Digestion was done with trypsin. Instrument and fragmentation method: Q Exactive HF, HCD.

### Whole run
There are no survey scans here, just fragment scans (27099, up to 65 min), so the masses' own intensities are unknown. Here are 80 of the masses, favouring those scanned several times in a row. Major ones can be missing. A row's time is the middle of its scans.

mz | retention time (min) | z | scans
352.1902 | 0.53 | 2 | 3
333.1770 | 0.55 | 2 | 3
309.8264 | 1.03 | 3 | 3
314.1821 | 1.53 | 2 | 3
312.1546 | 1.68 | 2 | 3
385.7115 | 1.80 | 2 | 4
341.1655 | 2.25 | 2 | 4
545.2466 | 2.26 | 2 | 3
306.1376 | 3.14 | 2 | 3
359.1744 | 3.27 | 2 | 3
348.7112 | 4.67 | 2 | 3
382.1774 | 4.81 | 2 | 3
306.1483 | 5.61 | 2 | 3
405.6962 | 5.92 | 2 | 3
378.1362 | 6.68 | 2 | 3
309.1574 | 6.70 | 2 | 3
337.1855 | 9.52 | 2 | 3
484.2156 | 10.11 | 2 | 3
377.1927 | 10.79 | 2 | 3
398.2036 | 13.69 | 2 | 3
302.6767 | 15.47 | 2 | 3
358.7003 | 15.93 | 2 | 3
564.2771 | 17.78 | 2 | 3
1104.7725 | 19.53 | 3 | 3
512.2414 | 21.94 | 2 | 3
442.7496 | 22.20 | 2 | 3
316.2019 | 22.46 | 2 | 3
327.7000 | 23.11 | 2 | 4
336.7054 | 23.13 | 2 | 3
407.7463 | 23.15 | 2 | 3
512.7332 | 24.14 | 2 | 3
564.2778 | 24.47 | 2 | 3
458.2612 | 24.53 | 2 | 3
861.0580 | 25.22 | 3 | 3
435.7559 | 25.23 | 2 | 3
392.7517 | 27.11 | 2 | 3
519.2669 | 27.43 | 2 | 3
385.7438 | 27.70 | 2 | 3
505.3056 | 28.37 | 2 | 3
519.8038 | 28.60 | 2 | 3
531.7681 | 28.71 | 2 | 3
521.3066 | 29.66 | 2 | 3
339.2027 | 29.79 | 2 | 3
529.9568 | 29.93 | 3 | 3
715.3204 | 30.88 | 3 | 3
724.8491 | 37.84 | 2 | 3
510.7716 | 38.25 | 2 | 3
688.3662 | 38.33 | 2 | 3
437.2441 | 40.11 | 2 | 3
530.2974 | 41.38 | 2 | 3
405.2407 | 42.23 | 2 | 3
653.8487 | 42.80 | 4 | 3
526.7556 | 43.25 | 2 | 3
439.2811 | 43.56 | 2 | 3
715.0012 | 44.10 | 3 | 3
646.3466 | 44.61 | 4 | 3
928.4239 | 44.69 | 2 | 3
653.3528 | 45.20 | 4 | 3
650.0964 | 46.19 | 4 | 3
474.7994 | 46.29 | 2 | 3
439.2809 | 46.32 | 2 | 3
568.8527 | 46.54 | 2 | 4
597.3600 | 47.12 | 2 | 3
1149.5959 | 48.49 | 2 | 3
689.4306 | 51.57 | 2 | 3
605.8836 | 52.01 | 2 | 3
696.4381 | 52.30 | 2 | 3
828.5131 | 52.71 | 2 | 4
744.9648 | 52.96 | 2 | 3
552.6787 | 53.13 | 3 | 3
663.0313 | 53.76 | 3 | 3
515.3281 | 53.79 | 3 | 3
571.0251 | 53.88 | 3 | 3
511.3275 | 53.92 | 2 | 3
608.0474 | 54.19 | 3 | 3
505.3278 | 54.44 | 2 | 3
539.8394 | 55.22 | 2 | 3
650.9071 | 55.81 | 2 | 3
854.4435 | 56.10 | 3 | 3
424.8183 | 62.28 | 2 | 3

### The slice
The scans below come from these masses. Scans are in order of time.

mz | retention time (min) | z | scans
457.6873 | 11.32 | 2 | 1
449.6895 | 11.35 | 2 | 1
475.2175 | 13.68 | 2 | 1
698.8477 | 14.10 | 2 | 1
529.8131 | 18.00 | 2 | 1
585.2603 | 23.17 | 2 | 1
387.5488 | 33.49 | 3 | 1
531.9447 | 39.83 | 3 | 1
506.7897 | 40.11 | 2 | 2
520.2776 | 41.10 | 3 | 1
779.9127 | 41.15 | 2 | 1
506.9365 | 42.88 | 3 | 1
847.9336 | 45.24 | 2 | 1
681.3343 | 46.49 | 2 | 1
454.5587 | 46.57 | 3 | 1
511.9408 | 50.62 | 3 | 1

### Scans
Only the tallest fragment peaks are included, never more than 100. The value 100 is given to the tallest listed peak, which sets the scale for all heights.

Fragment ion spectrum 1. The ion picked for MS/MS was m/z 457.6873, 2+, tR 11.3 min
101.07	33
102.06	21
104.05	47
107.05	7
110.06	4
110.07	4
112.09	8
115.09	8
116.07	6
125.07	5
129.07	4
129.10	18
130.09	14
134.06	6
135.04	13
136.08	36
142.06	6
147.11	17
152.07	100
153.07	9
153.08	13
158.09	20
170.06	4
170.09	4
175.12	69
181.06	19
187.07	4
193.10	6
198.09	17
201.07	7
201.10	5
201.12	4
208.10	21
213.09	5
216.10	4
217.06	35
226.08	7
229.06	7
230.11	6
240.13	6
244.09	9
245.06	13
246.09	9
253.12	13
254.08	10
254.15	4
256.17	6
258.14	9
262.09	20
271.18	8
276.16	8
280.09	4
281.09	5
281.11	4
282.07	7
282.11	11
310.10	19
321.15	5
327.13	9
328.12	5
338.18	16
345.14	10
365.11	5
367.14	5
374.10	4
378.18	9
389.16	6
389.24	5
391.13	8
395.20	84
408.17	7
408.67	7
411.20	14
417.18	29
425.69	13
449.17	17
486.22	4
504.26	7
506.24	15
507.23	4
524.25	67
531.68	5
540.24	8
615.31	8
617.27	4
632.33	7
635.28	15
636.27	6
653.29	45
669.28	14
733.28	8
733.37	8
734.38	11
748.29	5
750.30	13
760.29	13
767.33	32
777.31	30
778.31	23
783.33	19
Proposed peptide: M[+15.9949]NEEGYR, near certain
Annotated peaks: 175.12 y1 | 338.18 y2 | 395.20 y3 | 524.25 y4 | 653.29 y5 | 767.33 y6 | 262.09 b2 | 391.13 b3 | 158.09 y1-NH3 | 321.15 y2-NH3 | 378.18 y3-NH3 | 506.24 y4-H2O | 635.28 y5-H2O | 636.27 y5-NH3 | 750.30 y6-NH3 | 198.09 b2-CH4SO | 245.06 b2-NH3 | 327.13 b3-CH4SO | 374.10 b3-NH3 | 425.69 precursor-CH4SO^2+ | 449.17 precursor-NH3^2+ | 102.06 imm. E | 104.05 imm. M | 112.09 imm. R-NH3 | 136.08 imm. Y

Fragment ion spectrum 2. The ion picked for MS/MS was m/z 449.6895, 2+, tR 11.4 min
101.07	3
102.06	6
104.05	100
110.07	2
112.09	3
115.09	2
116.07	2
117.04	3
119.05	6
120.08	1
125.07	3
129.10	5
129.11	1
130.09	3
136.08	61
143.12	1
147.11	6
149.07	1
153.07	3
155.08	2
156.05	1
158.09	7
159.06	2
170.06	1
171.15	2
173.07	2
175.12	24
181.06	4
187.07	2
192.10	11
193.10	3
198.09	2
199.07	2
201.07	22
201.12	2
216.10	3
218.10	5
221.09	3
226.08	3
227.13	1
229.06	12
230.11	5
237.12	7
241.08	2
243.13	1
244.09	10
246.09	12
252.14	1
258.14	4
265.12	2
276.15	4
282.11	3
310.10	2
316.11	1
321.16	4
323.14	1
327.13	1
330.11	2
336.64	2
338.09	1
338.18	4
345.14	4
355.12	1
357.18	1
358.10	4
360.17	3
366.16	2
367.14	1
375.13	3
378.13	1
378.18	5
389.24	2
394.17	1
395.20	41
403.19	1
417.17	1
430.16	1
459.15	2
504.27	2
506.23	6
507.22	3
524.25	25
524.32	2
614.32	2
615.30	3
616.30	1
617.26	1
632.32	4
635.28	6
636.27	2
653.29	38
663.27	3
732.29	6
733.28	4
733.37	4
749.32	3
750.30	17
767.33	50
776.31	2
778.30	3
Against scan 1, this peptide measures about 16.00 Da lighter. The peaks in common include scan 1's y1, y2, y3, y4, y5 and y6. Moved by the same mass: scan 1's b2 to 246.09, b3 to 375.13.
Proposed peptide: MNEEGYR, near certain
Annotated peaks: 175.12 y1 | 338.18 y2 | 395.20 y3 | 524.25 y4 | 653.29 y5 | 767.33 y6 | 246.09 b2 | 375.13 b3 | 158.09 y1-NH3 | 321.16 y2-NH3 | 378.18 y3-NH3 | 506.23 y4-H2O | 507.22 y4-NH3 | 635.28 y5-H2O | 636.27 y5-NH3 | 749.32 y6-H2O | 750.30 y6-NH3 | 229.06 b2-NH3 | 358.10 b3-NH3 | 218.10 a2 | 187.07 internal-EG | 193.10 internal-GY-CO | 216.10 internal-NE-CO | 221.09 internal-GY | 226.08 internal-NE-H2O | 244.09 internal-NE | 316.11 internal-EEG | 430.16 internal-NEEG | 102.06 imm. E | 104.05 imm. M | 112.09 imm. R-NH3 | 129.11 imm. R | 136.08 imm. Y
Looks chimeric with: YTQDIEK (2+), giving 147.11 y1 | 265.12 b2 | 276.15 y2 | 389.24 y3 | 504.27 y4 | 632.32 y5 | 733.37 y6

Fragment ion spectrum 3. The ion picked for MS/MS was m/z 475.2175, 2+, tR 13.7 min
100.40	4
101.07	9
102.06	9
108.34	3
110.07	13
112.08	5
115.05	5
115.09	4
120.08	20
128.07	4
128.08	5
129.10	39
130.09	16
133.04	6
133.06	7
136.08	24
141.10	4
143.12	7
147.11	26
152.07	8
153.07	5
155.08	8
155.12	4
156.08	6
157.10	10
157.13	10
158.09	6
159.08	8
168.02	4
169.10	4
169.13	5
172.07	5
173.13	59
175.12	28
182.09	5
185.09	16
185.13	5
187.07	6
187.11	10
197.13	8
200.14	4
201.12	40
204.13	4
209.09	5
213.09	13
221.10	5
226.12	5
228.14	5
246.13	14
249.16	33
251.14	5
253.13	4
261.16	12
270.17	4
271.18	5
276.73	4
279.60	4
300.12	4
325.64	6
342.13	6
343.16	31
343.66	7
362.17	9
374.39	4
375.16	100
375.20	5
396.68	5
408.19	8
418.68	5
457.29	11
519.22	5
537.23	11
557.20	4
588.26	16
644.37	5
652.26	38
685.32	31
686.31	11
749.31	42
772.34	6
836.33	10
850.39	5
Proposed peptide: ISPDEM[+15.9949]NK, near certain
Annotated peaks: 147.11 y1 | 261.16 y2 | 408.19 y3 | 537.23 y4 | 652.26 y5 | 749.31 y6 | 375.16 y6^2+ | 418.68 y7^2+ | 201.12 b2 | 129.10 y1-H2O | 130.09 y1-NH3 | 519.22 y4-H2O | 588.26 y5-CH4SO | 685.32 y6-CH4SO | 343.16 y6-CH4SO^2+ | 772.34 y7-CH4SO | 173.13 a2 | 300.12 internal-SPD | 342.13 internal-PDE | 102.06 imm. E

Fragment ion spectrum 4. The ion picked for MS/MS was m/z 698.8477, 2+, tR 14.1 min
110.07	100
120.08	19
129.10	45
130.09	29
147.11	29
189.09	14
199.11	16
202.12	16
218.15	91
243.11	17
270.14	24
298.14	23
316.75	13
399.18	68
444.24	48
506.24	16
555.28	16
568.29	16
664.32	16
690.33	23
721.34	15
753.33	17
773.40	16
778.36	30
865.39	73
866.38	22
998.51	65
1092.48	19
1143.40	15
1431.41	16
Proposed peptide: FNHPQEVTPEAK, near certain
Annotated peaks: 147.11 y1 | 218.15 y2 | 444.24 y4 | 773.40 y7 | 998.51 y9 | 568.29 y10^2+ | 399.18 b3 | 753.33 b6 | 129.10 y1-H2O | 130.09 y1-NH3 | 690.33 precursor-NH3^2+ | 199.11 internal-TP | 298.14 internal-PEA | 555.28 internal-PQEVT | 110.07 imm. H | 120.08 imm. F

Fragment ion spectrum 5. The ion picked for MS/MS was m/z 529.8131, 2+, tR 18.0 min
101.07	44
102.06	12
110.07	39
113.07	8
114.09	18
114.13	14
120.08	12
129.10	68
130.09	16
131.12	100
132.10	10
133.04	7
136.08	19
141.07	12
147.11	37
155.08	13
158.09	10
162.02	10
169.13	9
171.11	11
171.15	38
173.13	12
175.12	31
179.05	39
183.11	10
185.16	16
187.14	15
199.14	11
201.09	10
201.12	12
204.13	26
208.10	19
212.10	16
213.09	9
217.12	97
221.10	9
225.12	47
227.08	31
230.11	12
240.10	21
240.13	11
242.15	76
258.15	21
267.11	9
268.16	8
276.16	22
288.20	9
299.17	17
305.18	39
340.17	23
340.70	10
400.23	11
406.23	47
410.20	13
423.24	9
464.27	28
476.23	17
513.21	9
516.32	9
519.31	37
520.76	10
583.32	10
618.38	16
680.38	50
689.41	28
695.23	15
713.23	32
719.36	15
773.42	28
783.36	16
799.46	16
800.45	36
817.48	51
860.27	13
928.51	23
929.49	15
Proposed peptide: LQQAVLTTGK, near certain
Annotated peaks: 147.11 y1 | 204.13 y2 | 305.18 y3 | 406.23 y4 | 519.31 y5 | 618.38 y6 | 689.41 y7 | 817.48 y8 | 242.15 b2 | 129.10 y1-H2O | 130.09 y1-NH3 | 799.46 y8-H2O | 800.45 y8-NH3 | 928.51 y9-NH3 | 464.27 y9-H2O^2+ | 225.12 b2-NH3 | 423.24 b4-H2O | 299.17 internal-QAV | 101.07 imm. Q

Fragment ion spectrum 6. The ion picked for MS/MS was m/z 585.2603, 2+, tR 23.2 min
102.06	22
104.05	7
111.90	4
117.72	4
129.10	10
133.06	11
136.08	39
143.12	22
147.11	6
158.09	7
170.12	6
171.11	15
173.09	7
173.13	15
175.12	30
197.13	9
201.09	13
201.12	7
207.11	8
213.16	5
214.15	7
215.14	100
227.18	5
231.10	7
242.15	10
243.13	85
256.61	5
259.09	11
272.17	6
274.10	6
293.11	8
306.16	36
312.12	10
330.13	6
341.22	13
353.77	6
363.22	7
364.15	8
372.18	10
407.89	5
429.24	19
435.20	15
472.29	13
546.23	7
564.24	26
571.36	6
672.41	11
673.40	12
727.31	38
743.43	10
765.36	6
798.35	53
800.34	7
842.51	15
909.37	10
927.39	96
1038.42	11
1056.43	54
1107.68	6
Proposed peptide: IEEAYEEMR, near certain
Annotated peaks: 175.12 y1 | 306.16 y2 | 435.20 y3 | 564.24 y4 | 727.31 y5 | 798.35 y6 | 927.39 y7 | 1056.43 y8 | 243.13 b2 | 372.18 b3 | 158.09 y1-NH3 | 546.23 y4-H2O | 909.37 y7-H2O | 1038.42 y8-H2O | 215.14 a2 | 173.09 internal-EA-CO | 201.09 internal-EA | 231.10 internal-EE-CO | 259.09 internal-EE | 293.11 internal-YE | 312.12 internal-EEA-H2O | 330.13 internal-EEA | 364.15 internal-EAY | 102.06 imm. E | 104.05 imm. M | 136.08 imm. Y

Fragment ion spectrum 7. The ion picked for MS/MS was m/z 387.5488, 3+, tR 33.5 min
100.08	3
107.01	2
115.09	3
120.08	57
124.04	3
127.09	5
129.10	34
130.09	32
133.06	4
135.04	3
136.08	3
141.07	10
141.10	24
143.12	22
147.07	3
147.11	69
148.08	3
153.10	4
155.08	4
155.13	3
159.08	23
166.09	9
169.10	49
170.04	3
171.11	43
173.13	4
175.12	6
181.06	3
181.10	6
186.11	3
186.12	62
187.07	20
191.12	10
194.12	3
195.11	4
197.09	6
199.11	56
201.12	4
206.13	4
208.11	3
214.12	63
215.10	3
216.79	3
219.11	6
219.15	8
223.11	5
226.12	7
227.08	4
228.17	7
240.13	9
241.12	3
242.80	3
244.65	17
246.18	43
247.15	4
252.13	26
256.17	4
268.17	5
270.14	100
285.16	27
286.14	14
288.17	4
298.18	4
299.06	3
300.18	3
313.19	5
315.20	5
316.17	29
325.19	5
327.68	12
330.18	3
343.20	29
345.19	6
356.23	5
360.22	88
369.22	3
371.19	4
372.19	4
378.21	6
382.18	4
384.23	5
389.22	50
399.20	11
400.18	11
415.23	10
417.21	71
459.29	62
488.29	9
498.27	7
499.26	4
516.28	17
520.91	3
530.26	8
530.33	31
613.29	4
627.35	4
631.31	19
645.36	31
Proposed peptide: TPAFVDAVNVK, near certain
Annotated peaks: 147.11 y1 | 246.18 y2 | 360.22 y3 | 459.29 y4 | 530.33 y5 | 645.36 y6 | 199.11 b2 | 270.14 b3 | 417.21 b4 | 516.28 b5 | 631.31 b6 | 129.10 y1-H2O | 130.09 y1-NH3 | 228.17 y2-H2O | 343.20 y3-NH3 | 627.35 y6-H2O | 181.10 b2-H2O | 252.13 b3-H2O | 399.20 b4-H2O | 498.27 b5-H2O | 613.29 b6-H2O | 171.11 a2 | 389.22 a4 | 488.29 a5 | 141.10 internal-PA-CO | 159.08 internal-DA-CO | 169.10 internal-PA | 186.12 internal-VN-CO | 187.07 internal-DA | 191.12 internal-AF-CO | 214.12 internal-VN | 215.10 internal-VD | 219.11 internal-AF | 219.15 internal-FV-CO | 247.15 internal-FV | 285.16 internal-AVN | 313.19 internal-VNV | 316.17 internal-PAF | 384.23 internal-AVNV | 400.18 internal-DAVN | 415.23 internal-PAFV | 530.26 internal-PAFVD | 120.08 imm. F

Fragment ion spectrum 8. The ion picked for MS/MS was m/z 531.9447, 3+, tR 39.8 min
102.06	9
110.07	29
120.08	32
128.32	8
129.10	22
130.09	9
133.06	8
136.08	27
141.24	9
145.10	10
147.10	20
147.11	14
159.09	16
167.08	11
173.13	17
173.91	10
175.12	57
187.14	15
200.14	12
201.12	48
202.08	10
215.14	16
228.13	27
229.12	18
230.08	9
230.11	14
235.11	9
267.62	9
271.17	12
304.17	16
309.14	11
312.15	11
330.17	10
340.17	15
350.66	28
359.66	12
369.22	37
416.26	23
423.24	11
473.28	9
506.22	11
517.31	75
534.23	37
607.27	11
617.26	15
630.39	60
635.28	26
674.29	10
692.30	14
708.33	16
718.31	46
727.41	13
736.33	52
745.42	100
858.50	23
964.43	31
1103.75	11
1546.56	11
Proposed peptide: RDFDTTLDLTQIR, near certain
Annotated peaks: 175.12 y1 | 416.26 y3 | 517.31 y4 | 630.39 y5 | 745.42 y6 | 858.50 y7 | 534.23 b4 | 267.62 b4^2+ | 635.28 b5 | 736.33 b6 | 964.43 b8 | 271.17 y2-NH3 | 727.41 y6-H2O | 617.26 b5-H2O | 309.14 b5-H2O^2+ | 718.31 b6-H2O | 359.66 b6-H2O^2+ | 708.33 a6 | 187.14 internal-TL-CO | 201.12 internal-LD-CO | 215.14 internal-TL | 229.12 internal-LD | 230.11 internal-TQ | 120.08 imm. F

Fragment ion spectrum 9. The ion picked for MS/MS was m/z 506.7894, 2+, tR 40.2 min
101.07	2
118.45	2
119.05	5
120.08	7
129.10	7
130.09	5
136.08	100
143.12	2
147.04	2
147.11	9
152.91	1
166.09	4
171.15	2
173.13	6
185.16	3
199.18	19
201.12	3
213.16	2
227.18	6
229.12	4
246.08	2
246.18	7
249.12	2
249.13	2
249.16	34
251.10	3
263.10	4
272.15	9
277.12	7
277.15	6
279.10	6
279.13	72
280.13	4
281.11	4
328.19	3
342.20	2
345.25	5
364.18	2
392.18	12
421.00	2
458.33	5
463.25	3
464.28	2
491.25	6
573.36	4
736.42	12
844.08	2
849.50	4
Proposed peptide: YLYDIVVK, near certain
Annotated peaks: 147.11 y1 | 246.18 y2 | 345.25 y3 | 458.33 y4 | 573.36 y5 | 736.42 y6 | 849.50 y7 | 277.15 b2 | 129.10 y1-H2O | 130.09 y1-NH3 | 249.16 a2 | 185.16 internal-IV-CO | 201.12 internal-DI-CO | 213.16 internal-IV | 229.12 internal-DI | 251.10 internal-YD-CO | 279.10 internal-YD | 328.19 internal-DIV | 392.18 internal-LYD | 491.25 internal-YDIV | 136.08 imm. Y

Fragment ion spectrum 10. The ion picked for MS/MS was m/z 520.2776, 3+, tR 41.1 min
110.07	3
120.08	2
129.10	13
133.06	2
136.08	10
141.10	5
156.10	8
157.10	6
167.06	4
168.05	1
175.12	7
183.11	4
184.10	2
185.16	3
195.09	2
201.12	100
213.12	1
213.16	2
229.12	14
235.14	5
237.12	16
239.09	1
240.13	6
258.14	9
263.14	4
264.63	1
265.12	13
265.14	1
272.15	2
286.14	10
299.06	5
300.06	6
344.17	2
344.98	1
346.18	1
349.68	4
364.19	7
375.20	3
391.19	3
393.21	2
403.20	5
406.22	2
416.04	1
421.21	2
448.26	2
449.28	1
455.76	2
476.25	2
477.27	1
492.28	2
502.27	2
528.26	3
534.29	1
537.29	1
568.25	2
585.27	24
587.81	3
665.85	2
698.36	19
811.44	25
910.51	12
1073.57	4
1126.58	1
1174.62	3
Proposed peptide: DIGVTYVILGHSER, near certain
Annotated peaks: 175.12 y1 | 391.19 y3 | 528.26 y4 | 264.63 y4^2+ | 585.27 y5 | 698.36 y6 | 349.68 y6^2+ | 811.44 y7 | 406.22 y7^2+ | 910.51 y8 | 455.76 y8^2+ | 1073.57 y9 | 537.29 y9^2+ | 1174.62 y10 | 587.81 y10^2+ | 665.85 y12^2+ | 229.12 b2 | 286.14 b3 | 568.25 y5-NH3 | 201.12 a2 | 258.14 a3 | 129.10 internal-GV-CO | 157.10 internal-GV | 185.16 internal-VI-CO | 195.09 internal-GH | 213.16 internal-VI | 235.14 internal-YV-CO | 237.12 internal-TY-CO | 263.14 internal-YV | 265.12 internal-TY | 346.18 internal-VTY-H2O | 364.19 internal-VTY | 421.21 internal-GVTY | 477.27 internal-TYVI | 110.07 imm. H | 136.08 imm. Y

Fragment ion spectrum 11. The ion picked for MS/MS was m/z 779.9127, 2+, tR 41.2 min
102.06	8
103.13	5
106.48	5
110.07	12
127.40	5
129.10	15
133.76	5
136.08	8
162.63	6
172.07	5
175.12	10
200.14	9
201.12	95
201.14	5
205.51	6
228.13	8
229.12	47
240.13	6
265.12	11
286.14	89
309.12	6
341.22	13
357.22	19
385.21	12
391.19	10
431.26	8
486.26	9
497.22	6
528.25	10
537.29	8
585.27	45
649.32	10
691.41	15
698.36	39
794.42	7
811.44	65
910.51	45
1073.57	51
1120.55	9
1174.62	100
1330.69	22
The same neutral mass as scan 10, in a different charge state and at about the same time. The peaks in common include that scan's y4, y5, y6, y7, y8, y9, y9^2+ and y10.
Proposed peptide: DIGVTYVILGHSER, near certain
Annotated peaks: 175.12 y1 | 391.19 y3 | 528.25 y4 | 585.27 y5 | 698.36 y6 | 811.44 y7 | 910.51 y8 | 1073.57 y9 | 537.29 y9^2+ | 1174.62 y10 | 229.12 b2 | 286.14 b3 | 385.21 b4 | 486.26 b5 | 649.32 b6 | 794.42 y7-NH3 | 201.12 a2 | 357.22 a4 | 265.12 internal-TY | 102.06 imm. E | 110.07 imm. H | 136.08 imm. Y

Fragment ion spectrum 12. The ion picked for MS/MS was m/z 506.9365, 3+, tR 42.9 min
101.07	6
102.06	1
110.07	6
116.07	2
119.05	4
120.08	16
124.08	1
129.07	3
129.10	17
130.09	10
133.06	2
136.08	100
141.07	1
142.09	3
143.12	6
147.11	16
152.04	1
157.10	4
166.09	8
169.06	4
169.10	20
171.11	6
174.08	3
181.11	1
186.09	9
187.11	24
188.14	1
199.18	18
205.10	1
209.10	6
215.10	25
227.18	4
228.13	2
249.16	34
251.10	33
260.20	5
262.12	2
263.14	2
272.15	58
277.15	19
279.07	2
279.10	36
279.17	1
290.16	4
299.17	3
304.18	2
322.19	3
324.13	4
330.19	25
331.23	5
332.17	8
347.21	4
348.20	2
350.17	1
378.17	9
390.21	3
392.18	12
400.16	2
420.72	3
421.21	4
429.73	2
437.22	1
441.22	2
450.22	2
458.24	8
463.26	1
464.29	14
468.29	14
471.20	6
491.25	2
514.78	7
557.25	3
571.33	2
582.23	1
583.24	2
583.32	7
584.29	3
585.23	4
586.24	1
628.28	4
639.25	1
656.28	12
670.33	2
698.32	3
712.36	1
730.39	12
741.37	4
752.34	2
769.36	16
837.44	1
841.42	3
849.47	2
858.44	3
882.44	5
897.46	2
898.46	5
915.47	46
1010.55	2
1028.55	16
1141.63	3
Proposed peptide: VDYLIGQFDHAIK, near certain
Annotated peaks: 147.11 y1 | 260.20 y2 | 331.23 y3 | 468.29 y4 | 583.32 y5 | 730.39 y6 | 858.44 y7 | 429.73 y7^2+ | 915.47 y8 | 458.24 y8^2+ | 1028.55 y9 | 514.78 y9^2+ | 1141.63 y10 | 215.10 b2 | 378.17 b3 | 491.25 b4 | 129.10 y1-H2O | 130.09 y1-NH3 | 841.42 y7-NH3 | 420.72 y7-H2O^2+ | 421.21 y7-NH3^2+ | 897.46 y8-H2O | 1010.55 y9-H2O | 187.11 a2 | 350.17 a3 | 463.26 a4 | 143.12 internal-IG-CO | 171.11 internal-IG | 181.11 internal-HA-CO | 186.09 internal-GQ | 199.18 internal-LI-CO | 209.10 internal-HA | 227.18 internal-LI | 249.16 internal-YL-CO | 251.10 internal-DY-CO | 277.15 internal-YL | 279.10 internal-DY | 299.17 internal-IGQ | 322.19 internal-HAI | 324.13 internal-DHA | 392.18 internal-DYL | 400.16 internal-FDH | 437.22 internal-DHAI | 471.20 internal-FDHA | 101.07 imm. Q | 110.07 imm. H | 120.08 imm. F | 136.08 imm. Y

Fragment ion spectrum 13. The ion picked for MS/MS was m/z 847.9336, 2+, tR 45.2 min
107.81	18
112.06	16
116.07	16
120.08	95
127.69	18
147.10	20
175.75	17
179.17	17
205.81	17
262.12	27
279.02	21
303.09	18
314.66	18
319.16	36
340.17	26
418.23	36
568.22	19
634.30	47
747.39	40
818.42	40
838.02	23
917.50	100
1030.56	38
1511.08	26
Proposed peptide: STFNNTIVAITDVDGK, very likely
Annotated peaks: 319.16 y3 | 418.23 y4 | 634.30 y6 | 747.39 y7 | 818.42 y8 | 917.50 y9 | 1030.56 y10 | 262.12 internal-FN | 120.08 imm. F

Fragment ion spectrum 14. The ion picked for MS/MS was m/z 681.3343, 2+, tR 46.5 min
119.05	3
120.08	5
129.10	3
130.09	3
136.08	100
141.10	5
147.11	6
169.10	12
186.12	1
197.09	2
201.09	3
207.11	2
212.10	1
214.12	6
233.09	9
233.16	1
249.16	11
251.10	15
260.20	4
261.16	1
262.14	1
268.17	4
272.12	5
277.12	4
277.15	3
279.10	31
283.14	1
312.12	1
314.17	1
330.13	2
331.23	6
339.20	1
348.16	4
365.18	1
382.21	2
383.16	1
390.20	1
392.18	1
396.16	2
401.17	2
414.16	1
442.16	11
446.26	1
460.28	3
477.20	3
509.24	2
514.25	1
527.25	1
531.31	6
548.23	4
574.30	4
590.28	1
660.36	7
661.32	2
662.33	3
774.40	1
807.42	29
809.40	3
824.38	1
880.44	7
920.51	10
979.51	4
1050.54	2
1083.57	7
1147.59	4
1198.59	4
Proposed peptide: YDYIFEAEALK, near certain
Annotated peaks: 147.11 y1 | 260.20 y2 | 331.23 y3 | 460.28 y4 | 531.31 y5 | 660.36 y6 | 807.42 y7 | 920.51 y8 | 1083.57 y9 | 1198.59 y10 | 279.10 b2 | 442.16 b3 | 129.10 y1-H2O | 130.09 y1-NH3 | 251.10 a2 | 414.16 a3 | 201.09 internal-EA | 233.16 internal-IF-CO | 249.16 internal-YI-CO | 261.16 internal-IF | 272.12 internal-AEA | 277.12 internal-FE | 277.15 internal-YI | 312.12 internal-EAE-H2O | 314.17 internal-EAL | 330.13 internal-EAE | 348.16 internal-FEA | 390.20 internal-IFE | 392.18 internal-DYI | 401.17 internal-EAEA | 477.20 internal-FEAE | 120.08 imm. F | 136.08 imm. Y

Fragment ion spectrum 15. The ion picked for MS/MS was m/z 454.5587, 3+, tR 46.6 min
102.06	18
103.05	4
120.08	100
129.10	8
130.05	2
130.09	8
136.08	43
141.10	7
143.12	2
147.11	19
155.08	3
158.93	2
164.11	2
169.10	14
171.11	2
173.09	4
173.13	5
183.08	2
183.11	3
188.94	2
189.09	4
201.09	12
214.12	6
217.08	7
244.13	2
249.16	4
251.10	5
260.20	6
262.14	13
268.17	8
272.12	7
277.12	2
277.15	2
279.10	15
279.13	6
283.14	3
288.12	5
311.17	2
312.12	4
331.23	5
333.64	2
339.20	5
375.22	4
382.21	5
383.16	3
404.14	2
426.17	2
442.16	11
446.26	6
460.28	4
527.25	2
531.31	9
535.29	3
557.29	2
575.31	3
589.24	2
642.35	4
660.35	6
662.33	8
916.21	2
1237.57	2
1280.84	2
The same neutral mass as scan 14, at another charge and at about the same time. The peaks in common include scan 14's b2, b3, y1, y2, y3, y4, y5 and y6.
Proposed peptide: YDYIFEAEALK, near certain
Annotated peaks: 147.11 y1 | 260.20 y2 | 331.23 y3 | 460.28 y4 | 531.31 y5 | 660.35 y6 | 279.10 b2 | 442.16 b3 | 129.10 y1-H2O | 130.09 y1-NH3 | 642.35 y6-H2O | 251.10 a2 | 173.09 internal-EA-CO | 183.08 internal-EA-H2O | 201.09 internal-EA | 272.12 internal-AEA | 277.12 internal-FE | 102.06 imm. E | 120.08 imm. F | 136.08 imm. Y

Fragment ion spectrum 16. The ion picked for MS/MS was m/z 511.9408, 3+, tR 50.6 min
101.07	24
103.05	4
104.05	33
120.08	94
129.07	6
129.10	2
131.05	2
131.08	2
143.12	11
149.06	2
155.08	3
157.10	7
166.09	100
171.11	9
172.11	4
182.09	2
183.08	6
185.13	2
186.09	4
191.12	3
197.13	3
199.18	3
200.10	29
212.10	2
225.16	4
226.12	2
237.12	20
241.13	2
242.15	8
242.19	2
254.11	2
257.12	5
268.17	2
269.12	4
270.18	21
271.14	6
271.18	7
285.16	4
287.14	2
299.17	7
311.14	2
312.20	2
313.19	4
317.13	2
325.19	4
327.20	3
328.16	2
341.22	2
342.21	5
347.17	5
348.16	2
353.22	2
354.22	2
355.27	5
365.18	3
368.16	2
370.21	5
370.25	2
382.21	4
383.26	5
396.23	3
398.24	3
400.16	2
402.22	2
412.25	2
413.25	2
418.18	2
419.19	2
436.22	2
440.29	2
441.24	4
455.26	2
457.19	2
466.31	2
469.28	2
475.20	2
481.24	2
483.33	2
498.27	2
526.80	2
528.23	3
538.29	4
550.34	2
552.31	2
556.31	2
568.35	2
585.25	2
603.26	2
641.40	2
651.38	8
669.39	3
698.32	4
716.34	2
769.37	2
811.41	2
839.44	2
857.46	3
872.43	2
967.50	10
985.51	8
Proposed peptide: VGIIGAGTMGAGIAQAF, near certain
Annotated peaks: 166.09 y1 | 237.12 y2 | 365.18 y3 | 436.22 y4 | 157.10 b2 | 270.18 b3 | 383.26 b4 | 440.29 b5 | 568.35 b7 | 669.39 b8 | 857.46 b10 | 985.51 b12 | 347.17 y3-H2O | 348.16 y3-NH3 | 419.19 y4-NH3 | 550.34 b7-H2O | 651.38 b8-H2O | 839.44 b10-H2O | 967.50 b12-H2O | 129.10 a2 | 242.19 a3 | 355.27 a4 | 129.07 internal-GA | 143.12 internal-GI-CO | 171.11 internal-GI | 172.11 internal-AQ-CO | 185.13 internal-IA | 186.09 internal-GAG | 200.10 internal-AQ | 242.15 internal-IGA | 271.14 internal-AQA | 287.14 internal-GAGT | 299.17 internal-IGAG | 313.19 internal-IAQ | 317.13 internal-MGAG | 341.22 internal-GIIG | 370.21 internal-GIAQ | 101.07 imm. Q | 104.05 imm. M | 120.08 imm. F

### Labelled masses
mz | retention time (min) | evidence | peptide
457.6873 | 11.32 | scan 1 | M[+15.9949]NEEGYR
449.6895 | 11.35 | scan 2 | MNEEGYR
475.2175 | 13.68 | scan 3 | ISPDEM[+15.9949]NK
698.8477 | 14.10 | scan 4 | FNHPQEVTPEAK
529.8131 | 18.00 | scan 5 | LQQAVLTTGK
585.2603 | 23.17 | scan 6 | IEEAYEEMR
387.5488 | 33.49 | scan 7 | TPAFVDAVNVK
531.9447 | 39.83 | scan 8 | RDFDTTLDLTQIR
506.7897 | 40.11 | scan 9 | YLYDIVVK
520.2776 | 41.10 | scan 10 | DIGVTYVILGHSER
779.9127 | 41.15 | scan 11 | DIGVTYVILGHSER
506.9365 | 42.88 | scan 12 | VDYLIGQFDHAIK
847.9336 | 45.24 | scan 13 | STFNNTIVAITDVDGK
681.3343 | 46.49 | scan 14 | YDYIFEAEALK
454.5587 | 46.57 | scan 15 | YDYIFEAEALK
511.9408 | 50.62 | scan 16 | VGIIGAGTMGAGIAQAF